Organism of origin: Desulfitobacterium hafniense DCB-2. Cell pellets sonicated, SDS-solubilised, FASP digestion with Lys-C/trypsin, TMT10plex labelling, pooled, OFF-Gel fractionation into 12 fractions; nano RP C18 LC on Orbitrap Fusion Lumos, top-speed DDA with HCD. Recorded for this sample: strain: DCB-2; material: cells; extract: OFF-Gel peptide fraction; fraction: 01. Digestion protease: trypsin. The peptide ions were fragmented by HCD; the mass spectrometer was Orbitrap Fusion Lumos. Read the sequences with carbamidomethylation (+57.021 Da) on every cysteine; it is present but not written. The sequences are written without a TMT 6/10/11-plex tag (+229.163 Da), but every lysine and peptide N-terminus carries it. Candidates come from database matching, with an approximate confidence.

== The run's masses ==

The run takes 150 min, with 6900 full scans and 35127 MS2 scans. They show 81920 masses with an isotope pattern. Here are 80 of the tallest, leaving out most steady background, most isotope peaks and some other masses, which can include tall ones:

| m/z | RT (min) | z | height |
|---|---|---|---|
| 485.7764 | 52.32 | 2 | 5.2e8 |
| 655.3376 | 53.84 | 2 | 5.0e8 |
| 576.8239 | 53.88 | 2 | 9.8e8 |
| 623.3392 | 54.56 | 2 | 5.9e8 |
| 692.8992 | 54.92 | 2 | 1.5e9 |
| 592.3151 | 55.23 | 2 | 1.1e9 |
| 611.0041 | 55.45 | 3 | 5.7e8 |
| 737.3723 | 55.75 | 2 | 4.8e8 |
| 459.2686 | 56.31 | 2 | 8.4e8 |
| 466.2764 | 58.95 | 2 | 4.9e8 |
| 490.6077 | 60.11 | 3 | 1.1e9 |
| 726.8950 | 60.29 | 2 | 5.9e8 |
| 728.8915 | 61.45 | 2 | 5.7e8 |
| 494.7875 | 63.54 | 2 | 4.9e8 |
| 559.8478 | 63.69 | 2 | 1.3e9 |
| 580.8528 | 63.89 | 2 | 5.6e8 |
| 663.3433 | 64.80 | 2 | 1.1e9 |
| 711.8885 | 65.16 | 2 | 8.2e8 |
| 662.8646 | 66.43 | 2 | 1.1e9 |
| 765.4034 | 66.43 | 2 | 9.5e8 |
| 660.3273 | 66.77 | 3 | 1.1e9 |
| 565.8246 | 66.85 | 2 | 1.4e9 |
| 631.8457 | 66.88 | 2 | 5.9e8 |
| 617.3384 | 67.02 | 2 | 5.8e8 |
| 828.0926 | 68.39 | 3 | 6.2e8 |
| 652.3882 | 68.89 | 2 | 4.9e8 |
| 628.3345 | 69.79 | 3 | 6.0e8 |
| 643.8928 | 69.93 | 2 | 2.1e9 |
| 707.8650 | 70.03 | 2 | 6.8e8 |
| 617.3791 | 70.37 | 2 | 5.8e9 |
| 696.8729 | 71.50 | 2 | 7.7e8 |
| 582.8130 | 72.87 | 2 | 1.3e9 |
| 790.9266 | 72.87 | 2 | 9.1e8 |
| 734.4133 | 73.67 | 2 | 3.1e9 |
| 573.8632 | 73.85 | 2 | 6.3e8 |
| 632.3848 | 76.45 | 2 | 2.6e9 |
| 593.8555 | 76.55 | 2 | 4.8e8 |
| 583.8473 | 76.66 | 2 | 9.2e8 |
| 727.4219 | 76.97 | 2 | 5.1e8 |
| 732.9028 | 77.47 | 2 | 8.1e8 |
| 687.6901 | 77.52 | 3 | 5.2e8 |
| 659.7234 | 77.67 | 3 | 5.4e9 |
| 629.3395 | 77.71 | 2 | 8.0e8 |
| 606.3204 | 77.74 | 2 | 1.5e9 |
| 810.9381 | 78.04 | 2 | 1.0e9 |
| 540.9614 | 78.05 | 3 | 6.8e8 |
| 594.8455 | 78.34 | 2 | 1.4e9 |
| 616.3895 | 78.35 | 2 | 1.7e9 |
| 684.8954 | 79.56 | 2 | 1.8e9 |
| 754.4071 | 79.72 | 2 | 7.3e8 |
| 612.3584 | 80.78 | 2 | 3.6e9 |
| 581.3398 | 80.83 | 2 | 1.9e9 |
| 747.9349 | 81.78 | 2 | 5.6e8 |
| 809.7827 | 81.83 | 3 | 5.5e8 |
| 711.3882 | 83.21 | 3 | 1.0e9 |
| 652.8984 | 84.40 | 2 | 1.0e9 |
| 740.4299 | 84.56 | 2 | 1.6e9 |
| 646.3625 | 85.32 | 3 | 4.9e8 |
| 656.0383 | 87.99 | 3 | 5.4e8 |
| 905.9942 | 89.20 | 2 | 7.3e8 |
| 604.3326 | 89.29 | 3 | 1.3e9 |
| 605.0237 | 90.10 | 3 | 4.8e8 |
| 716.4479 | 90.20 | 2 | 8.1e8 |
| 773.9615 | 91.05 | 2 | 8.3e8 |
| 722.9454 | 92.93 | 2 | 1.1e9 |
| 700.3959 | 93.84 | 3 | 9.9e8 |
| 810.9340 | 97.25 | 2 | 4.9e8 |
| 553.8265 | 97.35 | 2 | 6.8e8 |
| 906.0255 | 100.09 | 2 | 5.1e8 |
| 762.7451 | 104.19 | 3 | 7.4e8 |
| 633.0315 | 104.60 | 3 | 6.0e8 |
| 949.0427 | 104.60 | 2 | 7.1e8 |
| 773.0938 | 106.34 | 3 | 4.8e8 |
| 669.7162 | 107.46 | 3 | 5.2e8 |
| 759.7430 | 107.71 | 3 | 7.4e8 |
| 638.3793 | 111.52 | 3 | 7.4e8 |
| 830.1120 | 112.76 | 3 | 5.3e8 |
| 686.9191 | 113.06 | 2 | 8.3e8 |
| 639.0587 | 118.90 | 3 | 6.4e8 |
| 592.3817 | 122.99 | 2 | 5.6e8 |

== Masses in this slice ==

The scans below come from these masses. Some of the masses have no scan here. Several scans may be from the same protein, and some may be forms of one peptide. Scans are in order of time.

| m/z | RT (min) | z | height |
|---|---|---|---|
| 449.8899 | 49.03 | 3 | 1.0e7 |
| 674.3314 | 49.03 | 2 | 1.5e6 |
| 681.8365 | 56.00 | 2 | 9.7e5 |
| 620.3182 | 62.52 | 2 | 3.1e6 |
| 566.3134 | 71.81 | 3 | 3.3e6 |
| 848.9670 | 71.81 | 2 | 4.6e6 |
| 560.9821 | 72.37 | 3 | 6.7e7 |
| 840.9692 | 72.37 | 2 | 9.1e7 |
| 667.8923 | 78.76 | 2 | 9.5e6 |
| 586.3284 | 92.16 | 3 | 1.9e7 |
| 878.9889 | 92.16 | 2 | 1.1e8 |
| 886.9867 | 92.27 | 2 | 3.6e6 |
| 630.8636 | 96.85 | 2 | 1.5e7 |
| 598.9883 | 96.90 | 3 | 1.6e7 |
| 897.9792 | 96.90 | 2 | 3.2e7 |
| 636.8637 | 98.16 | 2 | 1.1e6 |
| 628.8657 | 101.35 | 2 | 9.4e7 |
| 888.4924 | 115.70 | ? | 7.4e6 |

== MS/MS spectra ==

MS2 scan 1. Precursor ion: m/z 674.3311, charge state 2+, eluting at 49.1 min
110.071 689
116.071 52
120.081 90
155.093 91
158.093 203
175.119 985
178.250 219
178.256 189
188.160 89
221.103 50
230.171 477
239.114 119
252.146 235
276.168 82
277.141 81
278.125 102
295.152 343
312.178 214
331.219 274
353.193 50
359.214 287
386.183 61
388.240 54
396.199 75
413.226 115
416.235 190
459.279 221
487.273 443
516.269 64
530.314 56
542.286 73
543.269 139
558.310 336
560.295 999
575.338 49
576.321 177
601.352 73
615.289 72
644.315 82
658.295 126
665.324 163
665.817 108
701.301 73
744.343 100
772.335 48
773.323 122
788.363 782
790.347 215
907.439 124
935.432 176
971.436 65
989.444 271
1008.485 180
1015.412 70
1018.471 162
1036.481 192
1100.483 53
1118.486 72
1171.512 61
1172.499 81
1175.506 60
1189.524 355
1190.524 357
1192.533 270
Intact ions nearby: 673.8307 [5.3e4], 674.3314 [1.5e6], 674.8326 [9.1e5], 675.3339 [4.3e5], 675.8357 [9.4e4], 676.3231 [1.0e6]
Matched peaks: y(1) 175.119; y(2) 312.178; y(3) 413.226; y(4) 560.295; y(6) 790.347; y(9) 989.444; b(1) 359.214; b(2) 416.235; b(3) 487.273; b(4) 558.310; b(6) 788.363; b(7) 935.432; b(8) 1036.481; y(1)-17 158.093; y(2)-17 295.152; y(3)-17 396.199; y(4)-18 542.286; y(4)-17 543.269; y(5)-17 658.295; y(6)-18 772.335; y(6)-17 773.323; y(9)-18 971.436; b(8)-18 1018.471; a(1) 331.219; a(2) 388.240; a(3) 459.279; a(4) 530.314; a(7) 907.439; a(8) 1008.485; precursor-18(2+) 665.324; precursor-17(2+) 665.817; int(TH-18) 221.103; int(TH) 239.114; int(FTH) 386.183; Imm-H 110.071; Imm-F 120.081; cleaved tag 230.171
Match: EGAAN(deam)DFTHR, probability 90%
Protein: Chaperone protein HtpG (htpG, Q24VT7)

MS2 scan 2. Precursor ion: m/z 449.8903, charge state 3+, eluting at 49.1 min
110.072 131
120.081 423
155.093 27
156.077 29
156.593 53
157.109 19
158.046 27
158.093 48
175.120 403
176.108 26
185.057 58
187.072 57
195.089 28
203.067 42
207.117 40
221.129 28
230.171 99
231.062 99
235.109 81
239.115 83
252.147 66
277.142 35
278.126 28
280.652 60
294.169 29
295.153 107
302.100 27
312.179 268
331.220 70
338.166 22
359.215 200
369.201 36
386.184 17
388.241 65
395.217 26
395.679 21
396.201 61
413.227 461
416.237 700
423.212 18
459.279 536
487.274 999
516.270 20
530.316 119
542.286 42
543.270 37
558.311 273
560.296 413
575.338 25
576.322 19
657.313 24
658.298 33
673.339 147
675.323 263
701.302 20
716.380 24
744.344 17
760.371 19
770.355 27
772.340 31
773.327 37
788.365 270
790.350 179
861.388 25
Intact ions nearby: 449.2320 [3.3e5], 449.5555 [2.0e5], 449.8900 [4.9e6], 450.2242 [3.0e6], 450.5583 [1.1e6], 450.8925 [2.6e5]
The same neutral mass as scan 1, in a different charge state and at about the same time. The peaks in common include scan 1's b(3), b(4), b(6), y(1), y(2), y(3), y(4) and y(6).
Matched peaks: y(1) 175.120; y(2) 312.179; y(2)(2+) 156.593; y(3) 413.227; y(3)(2+) 207.117; y(4) 560.296; y(4)(2+) 280.652; y(5) 675.323; y(5)(2+) 338.166; y(6) 790.350; y(6)(2+) 395.679; y(7) 861.388; b(1) 359.215; b(2) 416.237; b(3) 487.274; b(4) 558.311; b(5) 673.339; b(6) 788.365; y(1)-18 157.109; y(1)-17 158.093; y(2)-18 294.169; y(2)-17 295.153; y(3)-18 395.217; y(3)-17 396.201; y(4)-18 542.286; y(4)-17 543.270; y(5)-18 657.313; y(5)-17 658.298; y(6)-18 772.340; y(6)-17 773.327; b(6)-18 770.355; a(1) 331.220; a(2) 388.241; a(3) 459.279; a(4) 530.316; a(6) 760.371; int(AN(deam)) 187.072; int(N(deam)D-28) 203.067; int(N(deam)D) 231.062; int(TH) 239.115; int(AN(deam)D) 302.100; int(FTH) 386.184; Imm-H 110.072; Imm-F 120.081; cleaved tag 230.171
Match: EGAAN(deam)DFTHR, probability 99%
Protein: Chaperone protein HtpG (htpG, Q24VT7)

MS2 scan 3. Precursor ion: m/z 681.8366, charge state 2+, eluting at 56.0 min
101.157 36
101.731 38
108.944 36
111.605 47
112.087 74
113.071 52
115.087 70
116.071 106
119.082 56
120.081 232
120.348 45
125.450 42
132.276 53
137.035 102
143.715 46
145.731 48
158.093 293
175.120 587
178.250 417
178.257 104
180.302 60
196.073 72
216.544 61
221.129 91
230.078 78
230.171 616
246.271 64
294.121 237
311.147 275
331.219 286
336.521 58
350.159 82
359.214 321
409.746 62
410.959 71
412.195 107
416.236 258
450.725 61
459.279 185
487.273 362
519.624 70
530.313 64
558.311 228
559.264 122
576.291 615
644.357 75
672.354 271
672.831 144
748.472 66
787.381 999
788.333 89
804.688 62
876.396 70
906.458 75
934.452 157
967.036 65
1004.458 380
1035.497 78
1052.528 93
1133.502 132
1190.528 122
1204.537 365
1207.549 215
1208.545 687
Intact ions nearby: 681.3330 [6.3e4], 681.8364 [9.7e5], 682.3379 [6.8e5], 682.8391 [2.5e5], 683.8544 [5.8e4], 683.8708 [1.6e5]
Relative to scan 2, this peptide measures about 15.01 Da heavier. Shared peaks include that scan's b(1), b(2), b(3), b(4) and y(1). Shifted by that mass: scan 2's y(7) to 876.396.
Matched peaks: y(1) 175.120; y(4) 576.291; y(7) 876.396; y(9) 1004.458; b(1) 359.214; b(2) 416.236; b(3) 487.273; b(4) 558.311; b(5) 672.354; b(6) 787.381; b(7) 934.452; b(8) 1035.497; y(1)-17 158.093; y(2)-17 311.147; y(3)-17 412.195; y(4)-17 559.264; y(6)-17 788.333; a(1) 331.219; a(3) 459.279; a(4) 530.313; a(5) 644.357; a(7) 906.458; precursor-18(2+) 672.831; int(ND) 230.078; Imm-R-17 112.087; Imm-F 120.081; cleaved tag 230.171
Match: EGAANDFTH(ox)R, probability 90%
Protein: Chaperone protein HtpG (htpG, Q24VT7)

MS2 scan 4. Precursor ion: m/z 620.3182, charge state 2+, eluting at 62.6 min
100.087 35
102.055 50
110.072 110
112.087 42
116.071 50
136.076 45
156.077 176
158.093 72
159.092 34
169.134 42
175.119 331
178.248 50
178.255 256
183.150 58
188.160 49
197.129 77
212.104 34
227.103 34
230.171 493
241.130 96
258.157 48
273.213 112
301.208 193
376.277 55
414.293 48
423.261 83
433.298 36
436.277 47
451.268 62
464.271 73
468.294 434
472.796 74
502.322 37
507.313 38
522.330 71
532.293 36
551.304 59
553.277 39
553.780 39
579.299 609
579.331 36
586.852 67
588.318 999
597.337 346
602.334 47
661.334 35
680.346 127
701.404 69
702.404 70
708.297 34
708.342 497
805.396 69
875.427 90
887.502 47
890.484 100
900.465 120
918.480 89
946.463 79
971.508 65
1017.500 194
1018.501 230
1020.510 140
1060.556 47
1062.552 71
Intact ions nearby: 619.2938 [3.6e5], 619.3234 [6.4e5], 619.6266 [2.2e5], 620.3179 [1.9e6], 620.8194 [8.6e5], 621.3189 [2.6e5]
Matched peaks: y(1) 175.119; y(4) 532.293; y(5) 661.334; b(1) 301.208; b(2) 464.271; b(3) 579.299; b(4) 708.342; b(5) 805.396; b(6) 918.480; y(1)-17 158.093; y(2)-64 258.157; y(4)-64 468.294; y(5)-64 597.337; y(7)-64 875.427; b(6)-18 900.465; a(1) 273.213; a(2) 436.277; a(3) 551.304; a(4) 680.346; a(6) 890.484; precursor-64(2+) 588.318; Imm-E 102.055; Imm-R-17 112.087; Imm-Y 136.076; cleaved tag 230.171
Match: AYDEPLM(ox)R, probability 99%
Protein: Chaperone protein HtpG (htpG, Q24VT7)

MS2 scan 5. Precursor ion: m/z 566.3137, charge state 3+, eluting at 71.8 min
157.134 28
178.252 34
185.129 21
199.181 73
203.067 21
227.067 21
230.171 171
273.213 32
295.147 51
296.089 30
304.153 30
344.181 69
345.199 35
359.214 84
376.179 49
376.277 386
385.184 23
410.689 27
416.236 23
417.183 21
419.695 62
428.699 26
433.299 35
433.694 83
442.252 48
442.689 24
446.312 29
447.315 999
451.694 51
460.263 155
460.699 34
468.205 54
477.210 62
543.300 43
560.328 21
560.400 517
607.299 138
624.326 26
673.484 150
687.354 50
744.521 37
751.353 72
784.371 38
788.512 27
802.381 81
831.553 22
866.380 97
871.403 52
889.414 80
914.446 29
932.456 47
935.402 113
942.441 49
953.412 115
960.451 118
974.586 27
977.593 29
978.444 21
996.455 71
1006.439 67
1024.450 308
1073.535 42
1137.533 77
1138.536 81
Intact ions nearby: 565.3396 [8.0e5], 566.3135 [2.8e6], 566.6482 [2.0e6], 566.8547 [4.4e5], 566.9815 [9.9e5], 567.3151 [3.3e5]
Matched peaks: y(1) 376.277; y(2) 447.315; y(3) 560.400; y(4) 673.484; y(5) 744.521; y(6) 831.553; b(1) 359.214; b(2) 460.263; b(4) 751.353; b(5) 866.380; b(6) 953.412; b(7) 1024.450; b(8) 1137.533; b(2)-18 442.252; b(6)-18 935.402; b(7)-18 1006.439; a(7) 996.455; int(AL-28) 157.134; int(AL) 185.129; int(DS) 203.067; cleaved tag 230.171; b(8) iso1 1138.536
Match: ETM(diox)QDSALIAK, probability 90%
Protein: Chaperone protein HtpG (htpG, Q24VT7)

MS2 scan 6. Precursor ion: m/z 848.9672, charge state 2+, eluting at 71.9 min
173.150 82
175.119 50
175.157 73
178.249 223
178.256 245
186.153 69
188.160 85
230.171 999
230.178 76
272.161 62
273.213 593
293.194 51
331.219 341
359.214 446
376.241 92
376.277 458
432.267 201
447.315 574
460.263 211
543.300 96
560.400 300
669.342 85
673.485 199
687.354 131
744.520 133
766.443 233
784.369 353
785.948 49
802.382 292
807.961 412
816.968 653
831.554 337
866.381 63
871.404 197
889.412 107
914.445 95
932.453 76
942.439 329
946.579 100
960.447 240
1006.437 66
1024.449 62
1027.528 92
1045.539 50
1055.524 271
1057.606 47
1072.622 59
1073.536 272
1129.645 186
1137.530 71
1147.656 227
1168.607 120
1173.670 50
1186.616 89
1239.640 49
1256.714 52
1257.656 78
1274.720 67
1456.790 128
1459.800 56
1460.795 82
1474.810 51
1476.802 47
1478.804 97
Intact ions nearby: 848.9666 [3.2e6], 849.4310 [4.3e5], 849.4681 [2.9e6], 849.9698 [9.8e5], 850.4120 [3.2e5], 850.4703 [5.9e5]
Same neutral mass as scan 5, in a different charge state and at about the same time. The peaks in common include scan 5's b(7), b(8), y(1), y(2), y(3), y(4), y(5) and y(6).
Matched peaks: y(1) 376.277; y(2) 447.315; y(3) 560.400; y(4) 673.485; y(5) 744.520; y(6) 831.554; y(7) 946.579; b(1) 359.214; b(2) 460.263; b(5) 866.381; b(7) 1024.449; b(8) 1137.530; y(8)-17 1057.606; b(7)-18 1006.437; a(1) 331.219; a(2) 432.267; int(SAL) 272.161; cleaved tag 230.171
Match: ETM(diox)QDSALIAK, probability 90%
Protein: Chaperone protein HtpG (htpG, Q24VT7)

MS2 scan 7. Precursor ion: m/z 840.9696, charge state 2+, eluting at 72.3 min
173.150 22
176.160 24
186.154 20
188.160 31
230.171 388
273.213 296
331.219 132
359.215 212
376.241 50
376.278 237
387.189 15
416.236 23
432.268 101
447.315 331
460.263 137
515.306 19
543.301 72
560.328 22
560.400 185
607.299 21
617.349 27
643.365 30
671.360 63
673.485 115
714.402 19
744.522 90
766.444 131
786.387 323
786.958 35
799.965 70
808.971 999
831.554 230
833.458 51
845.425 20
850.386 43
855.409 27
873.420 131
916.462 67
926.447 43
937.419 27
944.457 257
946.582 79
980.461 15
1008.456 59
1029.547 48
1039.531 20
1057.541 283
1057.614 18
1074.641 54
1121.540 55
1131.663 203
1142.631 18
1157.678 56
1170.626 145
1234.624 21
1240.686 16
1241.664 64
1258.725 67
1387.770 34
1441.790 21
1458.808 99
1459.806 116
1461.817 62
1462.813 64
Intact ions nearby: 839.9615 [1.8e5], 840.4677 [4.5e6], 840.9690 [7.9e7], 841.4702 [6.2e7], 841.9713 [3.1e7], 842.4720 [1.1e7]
Compared with scan 5, the neutral mass is about 15.99 Da lighter. The peaks in common include that scan's b(1), b(2), y(1), y(2), y(3), y(4), y(5) and y(6). Shifted by that mass: scan 5's b(5) to 850.386, b(6) to 937.419, b(7) to 1008.456, b(8) to 1121.540.
Matched peaks: y(1) 376.278; y(2) 447.315; y(3) 560.400; y(4) 673.485; y(5) 744.522; y(6) 831.554; y(7) 946.582; y(8) 1074.641; b(1) 359.215; b(2) 460.263; b(3) 607.299; b(5) 850.386; b(6) 937.419; b(7) 1008.456; b(8) 1121.540; b(9) 1234.624; y(8)-17 1057.614; y(9)-64 1157.678; y(10)-64 1258.725; b(3)-64 543.301; b(4)-64 671.360; b(5)-64 786.387; b(6)-64 873.420; b(7)-64 944.457; b(8)-64 1057.541; b(9)-64 1170.626; b(10)-64 1241.664; a(1) 331.219; a(2) 432.268; a(7) 980.461; precursor-64(2+) 808.971; int(DSAL) 387.189; cleaved tag 230.171
Match: ETM(ox)QDSALIAK, probability 99%
Protein: Chaperone protein HtpG (htpG, Q24VT7)

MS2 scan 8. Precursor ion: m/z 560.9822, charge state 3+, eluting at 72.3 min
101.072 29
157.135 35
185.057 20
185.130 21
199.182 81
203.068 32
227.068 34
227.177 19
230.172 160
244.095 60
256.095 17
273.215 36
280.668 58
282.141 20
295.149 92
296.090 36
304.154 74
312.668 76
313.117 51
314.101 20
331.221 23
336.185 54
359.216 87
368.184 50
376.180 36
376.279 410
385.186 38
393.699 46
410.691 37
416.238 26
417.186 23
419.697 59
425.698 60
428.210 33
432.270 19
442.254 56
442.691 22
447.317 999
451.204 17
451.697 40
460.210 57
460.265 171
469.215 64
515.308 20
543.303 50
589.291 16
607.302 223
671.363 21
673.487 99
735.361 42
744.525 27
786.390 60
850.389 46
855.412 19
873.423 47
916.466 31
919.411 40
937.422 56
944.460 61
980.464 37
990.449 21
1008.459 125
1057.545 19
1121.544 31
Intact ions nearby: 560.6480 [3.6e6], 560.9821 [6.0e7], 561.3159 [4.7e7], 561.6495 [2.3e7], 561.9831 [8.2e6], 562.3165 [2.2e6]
Same neutral mass as scan 7, at another charge and at about the same time. The peaks in common include scan 7's b(5), b(6), b(7), b(8), y(1), y(2), y(4) and y(5).
Matched peaks: y(1) 376.279; y(2) 447.317; y(4) 673.487; y(5) 744.525; b(1) 359.216; b(2) 460.265; b(3) 607.302; b(4) 735.361; b(5) 850.389; b(6) 937.422; b(7) 1008.459; b(8) 1121.544; b(2)-18 442.254; b(3)-64 543.303; b(3)-18 589.291; b(4)-64 671.363; b(5)-64 786.390; b(6)-64 873.423; b(6)-18 919.411; b(7)-64 944.460; b(7)-18 990.449; b(8)-64 1057.545; a(1) 331.221; a(2) 432.270; a(7) 980.464; int(AL-28) 157.135; int(DS-18) 185.057; int(AL) 185.130; int(LI-28) 199.182; int(DS) 203.068; int(LI) 227.177; int(QD) 244.095; Imm-Q 101.072; cleaved tag 230.172
Match: ETM(ox)QDSALIAK, probability 99%
Protein: Chaperone protein HtpG (htpG, Q24VT7)

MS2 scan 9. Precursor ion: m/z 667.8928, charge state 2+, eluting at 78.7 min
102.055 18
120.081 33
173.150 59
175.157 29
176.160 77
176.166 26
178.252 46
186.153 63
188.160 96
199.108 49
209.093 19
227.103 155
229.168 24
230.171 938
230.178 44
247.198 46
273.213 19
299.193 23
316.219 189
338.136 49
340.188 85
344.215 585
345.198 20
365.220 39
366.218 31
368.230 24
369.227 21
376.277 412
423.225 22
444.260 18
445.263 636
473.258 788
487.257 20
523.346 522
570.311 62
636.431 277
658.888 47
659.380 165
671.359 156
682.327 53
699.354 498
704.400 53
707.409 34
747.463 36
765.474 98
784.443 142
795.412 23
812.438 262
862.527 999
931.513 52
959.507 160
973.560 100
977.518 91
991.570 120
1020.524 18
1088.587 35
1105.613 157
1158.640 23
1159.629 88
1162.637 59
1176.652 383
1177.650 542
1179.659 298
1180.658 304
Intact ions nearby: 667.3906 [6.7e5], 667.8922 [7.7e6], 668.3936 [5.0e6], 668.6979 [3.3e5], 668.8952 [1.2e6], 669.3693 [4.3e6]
Matched peaks: y(1) 376.277; y(2) 523.346; y(3) 636.431; y(4) 765.474; y(5) 862.527; y(6) 991.570; b(1) 344.215; b(2) 473.258; b(3) 570.311; b(4) 699.354; b(5) 812.438; b(6) 959.507; y(4)-18 747.463; y(6)-18 973.560; b(4)-17 682.327; b(5)-17 795.412; a(1) 316.219; a(2) 445.263; a(4) 671.359; a(5) 784.443; a(6) 931.513; precursor-18(2+) 658.888; precursor-17(2+) 659.380; int(EP-28) 199.108; int(EP-18) 209.093; int(EP) 227.103; int(PEI) 340.188; int(PEIF) 487.257; Imm-E 102.055; Imm-F 120.081; cleaved tag 230.171
Match: NEPEIFK, probability 99%
Protein: Chaperone protein HtpG (htpG, Q24VT7)

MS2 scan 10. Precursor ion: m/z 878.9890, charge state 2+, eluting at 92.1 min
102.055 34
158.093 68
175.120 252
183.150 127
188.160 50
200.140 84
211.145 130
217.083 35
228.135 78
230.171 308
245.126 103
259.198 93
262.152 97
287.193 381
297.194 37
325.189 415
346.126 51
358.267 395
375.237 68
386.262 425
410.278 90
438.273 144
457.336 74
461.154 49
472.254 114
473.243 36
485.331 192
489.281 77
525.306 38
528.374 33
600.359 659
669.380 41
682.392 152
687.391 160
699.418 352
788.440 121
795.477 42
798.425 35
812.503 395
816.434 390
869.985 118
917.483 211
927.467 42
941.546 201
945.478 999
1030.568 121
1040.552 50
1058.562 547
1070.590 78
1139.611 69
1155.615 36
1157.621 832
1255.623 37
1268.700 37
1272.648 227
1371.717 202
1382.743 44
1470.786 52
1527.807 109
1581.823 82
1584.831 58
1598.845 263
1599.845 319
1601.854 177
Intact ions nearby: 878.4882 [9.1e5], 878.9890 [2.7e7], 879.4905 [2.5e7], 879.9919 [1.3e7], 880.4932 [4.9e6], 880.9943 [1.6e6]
Matched peaks: y(1) 175.120; y(2) 262.152; y(3) 375.237; y(4) 489.281; y(6) 699.418; y(7) 812.503; y(8) 941.546; y(9) 1070.590; y(10) 1157.621; y(11) 1272.648; y(12) 1371.717; y(13) 1470.786; b(1) 287.193; b(2) 386.262; b(3) 485.331; b(4) 600.359; b(5) 687.391; b(6) 816.434; b(7) 945.478; b(8) 1058.562; b(9) 1155.615; b(10) 1268.700; b(11) 1382.743; y(1)-17 158.093; y(2)-17 245.126; y(4)-17 472.254; y(6)-17 682.392; y(7)-17 795.477; y(10)-18 1139.611; y(11)-17 1255.623; b(5)-18 669.380; b(6)-18 798.425; b(7)-18 927.467; b(8)-18 1040.552; a(1) 259.198; a(2) 358.267; a(3) 457.336; a(6) 788.440; a(7) 917.483; a(8) 1030.568; precursor-18(2+) 869.985; int(LP-28) 183.150; int(LN-28) 200.140; int(LP) 211.145; int(SE) 217.083; int(LN) 228.135; int(PLN) 325.189; int(SEE) 346.126; int(LPLN) 438.273; int(DSEE) 461.154; int(PLNIS) 525.306; Imm-E 102.055; cleaved tag 230.171
Match: GVVDSEELPLNISR, probability 99%
Protein: Chaperone protein HtpG (htpG, Q24VT7)

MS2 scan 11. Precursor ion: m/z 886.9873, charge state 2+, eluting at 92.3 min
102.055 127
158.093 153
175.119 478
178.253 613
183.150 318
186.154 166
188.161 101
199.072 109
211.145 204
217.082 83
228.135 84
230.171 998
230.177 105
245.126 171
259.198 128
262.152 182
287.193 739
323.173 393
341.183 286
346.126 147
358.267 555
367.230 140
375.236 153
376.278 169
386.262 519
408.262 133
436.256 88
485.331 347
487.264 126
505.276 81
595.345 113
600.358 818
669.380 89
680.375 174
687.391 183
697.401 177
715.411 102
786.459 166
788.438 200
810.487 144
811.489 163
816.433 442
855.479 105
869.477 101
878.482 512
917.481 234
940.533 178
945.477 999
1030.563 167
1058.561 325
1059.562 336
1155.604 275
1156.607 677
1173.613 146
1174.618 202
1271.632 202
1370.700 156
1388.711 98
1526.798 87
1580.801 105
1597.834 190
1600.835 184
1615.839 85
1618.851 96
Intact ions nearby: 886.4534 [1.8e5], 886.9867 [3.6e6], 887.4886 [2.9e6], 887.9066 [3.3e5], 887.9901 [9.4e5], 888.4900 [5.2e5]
Relative to scan 10, the neutral mass is about 16.00 Da heavier. Shared peaks include that scan's b(4), b(5), b(6), b(7), b(8), y(1), y(2) and y(3). Shifted by that mass: that scan's y(6) to 715.411, y(10) to 1173.613.
Matched peaks: y(1) 175.119; y(2) 262.152; y(3) 375.236; y(6) 715.411; y(10) 1173.613; b(1) 287.193; b(2) 386.262; b(3) 485.331; b(4) 600.358; b(5) 687.391; b(6) 816.433; b(7) 945.477; b(8) 1058.561; y(1)-17 158.093; y(2)-17 245.126; y(6)-18 697.401; y(7)-18 810.487; y(10)-18 1155.604; b(5)-18 669.380; a(1) 259.198; a(2) 358.267; a(6) 788.438; a(7) 917.481; a(8) 1030.563; int(SE-18) 199.072; int(SE) 217.082; int(LN) 228.135; int(P(ox)LN) 341.183; int(SEE) 346.126; Imm-E 102.055; cleaved tag 230.171; b(8) iso1 1059.562; y(10) iso1 1174.618
Match: GVVDSEELP(ox)LNISR, probability 60%
Protein: Chaperone protein HtpG (htpG, Q24VT7), if the peptide is right

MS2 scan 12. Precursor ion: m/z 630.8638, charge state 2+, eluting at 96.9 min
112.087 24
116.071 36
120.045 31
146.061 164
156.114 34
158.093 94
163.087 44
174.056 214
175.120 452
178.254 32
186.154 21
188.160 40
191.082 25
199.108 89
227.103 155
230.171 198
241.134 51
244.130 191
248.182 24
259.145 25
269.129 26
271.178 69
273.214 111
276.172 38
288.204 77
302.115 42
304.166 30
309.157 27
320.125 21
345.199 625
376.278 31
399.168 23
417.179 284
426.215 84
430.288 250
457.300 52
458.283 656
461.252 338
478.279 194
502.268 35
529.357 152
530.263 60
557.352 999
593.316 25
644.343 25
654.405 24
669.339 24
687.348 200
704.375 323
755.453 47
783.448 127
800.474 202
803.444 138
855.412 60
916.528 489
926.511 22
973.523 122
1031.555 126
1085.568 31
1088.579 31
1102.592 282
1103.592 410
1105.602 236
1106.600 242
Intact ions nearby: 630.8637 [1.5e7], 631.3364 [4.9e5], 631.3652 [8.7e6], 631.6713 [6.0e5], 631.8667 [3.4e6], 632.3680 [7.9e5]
Matched peaks: y(1) 175.120; y(2) 288.204; y(3) 478.279; y(4)(2+) 304.166; y(5) 704.375; y(6) 803.444; y(7) 916.528; b(1) 345.199; b(2) 458.283; b(3) 557.352; b(4) 654.405; b(5) 783.448; b(6) 973.523; y(1)-17 158.093; y(2)-17 271.178; y(3)-17 461.252; y(5)-17 687.348; a(2) 430.288; a(3) 529.357; a(5) 755.453; int(PE-28) 199.108; int(PE) 227.103; int(EW(kyn)-18) 302.115; int(EW(kyn)) 320.125; int(PEW(kyn)-18) 399.168; int(PEW(kyn)) 417.179; int(PEW(kyn)L) 530.263; Imm-R-17 112.087; cleaved tag 230.171
Match: DIVPEW(kyn)LR, probability 90%
Protein: Chaperone protein HtpG (htpG, Q24VT7)

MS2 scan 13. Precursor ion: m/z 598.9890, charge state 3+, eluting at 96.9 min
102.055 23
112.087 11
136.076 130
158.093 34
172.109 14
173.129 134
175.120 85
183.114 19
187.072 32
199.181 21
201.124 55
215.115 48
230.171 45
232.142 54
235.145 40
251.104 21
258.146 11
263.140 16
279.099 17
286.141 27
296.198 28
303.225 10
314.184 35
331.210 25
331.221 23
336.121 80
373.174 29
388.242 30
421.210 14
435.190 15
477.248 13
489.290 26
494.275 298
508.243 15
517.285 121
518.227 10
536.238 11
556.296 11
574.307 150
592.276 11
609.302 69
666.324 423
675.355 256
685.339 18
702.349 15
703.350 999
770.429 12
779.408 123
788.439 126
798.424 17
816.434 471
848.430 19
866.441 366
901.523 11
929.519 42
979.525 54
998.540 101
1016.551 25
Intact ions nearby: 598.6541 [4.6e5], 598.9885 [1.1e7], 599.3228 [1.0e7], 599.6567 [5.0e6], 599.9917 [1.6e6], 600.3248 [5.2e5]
Matched peaks: y(1) 175.120; y(2) 232.142; y(3) 331.210; y(4) 494.275; y(5) 609.302; y(6) 666.324; y(7) 779.408; y(8) 866.441; y(9) 979.525; b(1) 331.221; b(2) 388.242; b(3) 517.285; b(4) 574.307; b(5) 703.350; b(6) 816.434; b(7) 929.519; b(8) 1016.551; y(1)-17 158.093; y(2)-17 215.115; y(3)-17 314.184; y(4)-17 477.248; y(5)-17 592.276; y(8)-18 848.430; b(4)-18 556.296; b(5)-18 685.339; b(6)-18 798.424; b(8)-18 998.540; a(1) 303.225; a(3) 489.290; a(5) 675.355; a(6) 788.439; a(7) 901.523; int(IS-28) 173.129; int(IS-18) 183.114; int(GE) 187.072; int(IS) 201.124; int(YV-28) 235.145; int(DY-28) 251.104; int(SLG) 258.146; int(YV) 263.140; int(DY) 279.099; int(LGD) 286.141; int(GDY) 336.121; int(SLGD) 373.174; int(GDYV) 435.190; Imm-E 102.055; Imm-R-17 112.087; Imm-Y 136.076; cleaved tag 230.171
Match: TGEGELISLGDYVGR, probability 99%
Protein: Chaperone protein HtpG (htpG, Q24VT7)

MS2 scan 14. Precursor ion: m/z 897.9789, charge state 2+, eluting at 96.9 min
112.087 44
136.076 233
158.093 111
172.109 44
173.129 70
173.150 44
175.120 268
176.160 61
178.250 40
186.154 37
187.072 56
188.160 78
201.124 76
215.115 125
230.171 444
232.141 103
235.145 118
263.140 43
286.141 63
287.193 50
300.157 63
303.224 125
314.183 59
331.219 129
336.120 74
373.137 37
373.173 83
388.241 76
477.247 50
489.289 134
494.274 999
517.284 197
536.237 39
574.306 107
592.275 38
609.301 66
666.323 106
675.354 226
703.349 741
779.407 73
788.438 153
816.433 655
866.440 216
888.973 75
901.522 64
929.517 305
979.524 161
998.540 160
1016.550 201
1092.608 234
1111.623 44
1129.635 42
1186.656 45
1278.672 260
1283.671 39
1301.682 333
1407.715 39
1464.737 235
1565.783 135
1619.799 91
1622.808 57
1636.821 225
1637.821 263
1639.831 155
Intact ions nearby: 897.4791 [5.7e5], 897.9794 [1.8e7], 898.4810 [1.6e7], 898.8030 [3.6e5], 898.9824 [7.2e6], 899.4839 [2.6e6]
The same neutral mass as scan 13, at another charge and at about the same time. Shared peaks include that scan's y(1), y(2), y(4), y(5), y(6), y(7), y(8) and y(9).
Matched peaks: y(1) 175.120; y(2) 232.141; y(4) 494.274; y(5) 609.301; y(6) 666.323; y(7) 779.407; y(8) 866.440; y(9) 979.524; y(10) 1092.608; y(12) 1278.672; y(13) 1407.715; b(1) 331.219; b(2) 388.241; b(3) 517.284; b(4) 574.306; b(5) 703.349; b(6) 816.433; b(7) 929.517; b(8) 1016.550; b(9) 1129.635; b(10) 1186.656; b(11) 1301.682; b(12) 1464.737; y(1)-17 158.093; y(2)-17 215.115; y(3)-17 314.183; y(4)-17 477.247; y(5)-17 592.275; b(8)-18 998.540; b(9)-18 1111.623; b(11)-18 1283.671; a(1) 303.224; a(3) 489.289; a(5) 675.354; a(6) 788.438; a(7) 901.522; precursor-18(2+) 888.973; int(IS-28) 173.129; int(GE) 187.072; int(IS) 201.124; int(YV-28) 235.145; int(YV) 263.140; int(LGD) 286.141; int(GEL) 300.157; int(GDY) 336.120; int(GEGE) 373.137; int(SLGD) 373.173; Imm-R-17 112.087; Imm-Y 136.076; cleaved tag 230.171
Match: TGEGELISLGDYVGR, probability 99%
Protein: Chaperone protein HtpG (htpG, Q24VT7)

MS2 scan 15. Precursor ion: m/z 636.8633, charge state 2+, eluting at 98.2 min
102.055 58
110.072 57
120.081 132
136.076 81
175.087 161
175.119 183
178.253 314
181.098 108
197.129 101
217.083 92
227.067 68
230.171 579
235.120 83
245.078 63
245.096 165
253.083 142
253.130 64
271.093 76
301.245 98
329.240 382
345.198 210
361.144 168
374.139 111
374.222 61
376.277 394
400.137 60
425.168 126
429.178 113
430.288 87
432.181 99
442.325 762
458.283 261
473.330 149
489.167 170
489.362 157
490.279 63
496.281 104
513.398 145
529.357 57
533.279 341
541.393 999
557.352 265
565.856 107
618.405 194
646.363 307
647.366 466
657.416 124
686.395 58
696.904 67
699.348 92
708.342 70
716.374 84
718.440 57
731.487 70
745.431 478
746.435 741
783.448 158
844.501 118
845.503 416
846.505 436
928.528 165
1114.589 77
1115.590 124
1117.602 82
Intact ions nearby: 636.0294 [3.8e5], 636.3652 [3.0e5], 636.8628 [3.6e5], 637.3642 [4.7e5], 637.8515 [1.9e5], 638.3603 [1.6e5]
Matched peaks: y(1) 175.119; y(3) 490.279; y(5) 716.374; y(7) 928.528; b(1) 345.198; b(2) 458.283; b(3) 557.352; b(5) 783.448; y(5)-17 699.348; a(2) 430.288; a(3) 529.357; Imm-E 102.055; cleaved tag 230.171
Match: DIVPEW(ox)LR, probability 40%
Protein: Chaperone protein HtpG (htpG, Q24VT7), if the peptide is right

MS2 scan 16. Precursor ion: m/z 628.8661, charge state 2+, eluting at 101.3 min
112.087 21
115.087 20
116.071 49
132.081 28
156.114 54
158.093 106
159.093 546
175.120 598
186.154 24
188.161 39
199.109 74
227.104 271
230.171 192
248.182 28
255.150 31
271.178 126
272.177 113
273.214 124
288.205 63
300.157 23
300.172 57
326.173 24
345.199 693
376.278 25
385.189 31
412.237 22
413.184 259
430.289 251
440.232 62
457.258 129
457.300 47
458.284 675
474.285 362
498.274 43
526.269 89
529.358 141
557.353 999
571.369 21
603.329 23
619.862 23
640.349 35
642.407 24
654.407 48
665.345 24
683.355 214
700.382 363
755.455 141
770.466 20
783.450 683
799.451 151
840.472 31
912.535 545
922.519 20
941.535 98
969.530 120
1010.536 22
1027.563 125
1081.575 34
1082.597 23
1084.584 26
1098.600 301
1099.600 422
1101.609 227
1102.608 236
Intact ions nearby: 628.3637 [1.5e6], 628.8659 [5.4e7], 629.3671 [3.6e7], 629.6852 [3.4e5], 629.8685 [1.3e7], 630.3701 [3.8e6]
Against scan 12, this peptide measures about 4.00 Da lighter. Shared peaks include that scan's b(1), b(2), b(3), b(4), b(5), y(1) and y(2). Moved by the same mass: scan 12's b(6) to 969.530, y(3) to 474.285, y(5) to 700.382, y(6) to 799.451, y(7) to 912.535.
Matched peaks: y(1) 175.120; y(2) 288.205; y(3) 474.285; y(4) 603.329; y(5) 700.382; y(6) 799.451; y(7) 912.535; b(1) 345.199; b(2) 458.284; b(3) 557.353; b(4) 654.407; b(5) 783.450; b(6) 969.530; y(1)-17 158.093; y(2)-17 271.178; y(3)-17 457.258; y(5)-17 683.355; a(2) 430.289; a(3) 529.358; a(5) 755.455; a(6) 941.535; precursor-18(2+) 619.862; int(PE-28) 199.109; int(PE) 227.104; int(WL-28) 272.177; int(WL) 300.172; int(VPE) 326.173; int(PEW) 413.184; int(PEWL) 526.269; Imm-R-17 112.087; Imm-W 159.093; cleaved tag 230.171
Match: DIVPEWLR, probability 99%
Protein: Chaperone protein HtpG (htpG, Q24VT7)

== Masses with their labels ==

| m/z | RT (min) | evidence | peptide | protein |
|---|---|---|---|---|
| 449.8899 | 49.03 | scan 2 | EGAAN(deam)DFTHR | htpG |
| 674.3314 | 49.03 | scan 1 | EGAAN(deam)DFTHR | htpG |
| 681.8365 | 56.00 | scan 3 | EGAANDFTH(ox)R | htpG |
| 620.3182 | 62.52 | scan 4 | AYDEPLM(ox)R | htpG |
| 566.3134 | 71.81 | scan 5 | ETM(diox)QDSALIAK | htpG |
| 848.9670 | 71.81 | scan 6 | ETM(diox)QDSALIAK | htpG |
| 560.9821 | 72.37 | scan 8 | ETM(ox)QDSALIAK | htpG |
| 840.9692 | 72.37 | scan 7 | ETM(ox)QDSALIAK | htpG |
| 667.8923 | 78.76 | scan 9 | NEPEIFK | htpG |
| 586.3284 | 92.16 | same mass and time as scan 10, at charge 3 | GVVDSEELPLNISR | htpG |
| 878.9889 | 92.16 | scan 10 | GVVDSEELPLNISR | htpG |
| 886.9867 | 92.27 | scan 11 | GVVDSEELP(ox)LNISR (uncertain) | htpG, if the peptide is right |
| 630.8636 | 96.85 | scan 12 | DIVPEW(kyn)LR | htpG |
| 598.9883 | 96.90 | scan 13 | TGEGELISLGDYVGR | htpG |
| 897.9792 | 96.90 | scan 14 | TGEGELISLGDYVGR | htpG |
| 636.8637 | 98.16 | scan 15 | DIVPEW(ox)LR (only a guess) | htpG, if the peptide is right |
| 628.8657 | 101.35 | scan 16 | DIVPEWLR | htpG |
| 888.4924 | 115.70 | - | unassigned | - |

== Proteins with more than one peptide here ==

- Scans 1, 2, 3, 4, 5, 6, 7, 8, 9, 10, 12, 13, 14 and 16: 7 peptides of Chaperone protein HtpG (htpG, Q24VT7). These scans cover residues 244-251, 300-307, 311-335, 354-360, 372-381 and 395-409 of its 614 residues. Scans 11 and 15 may belong here too.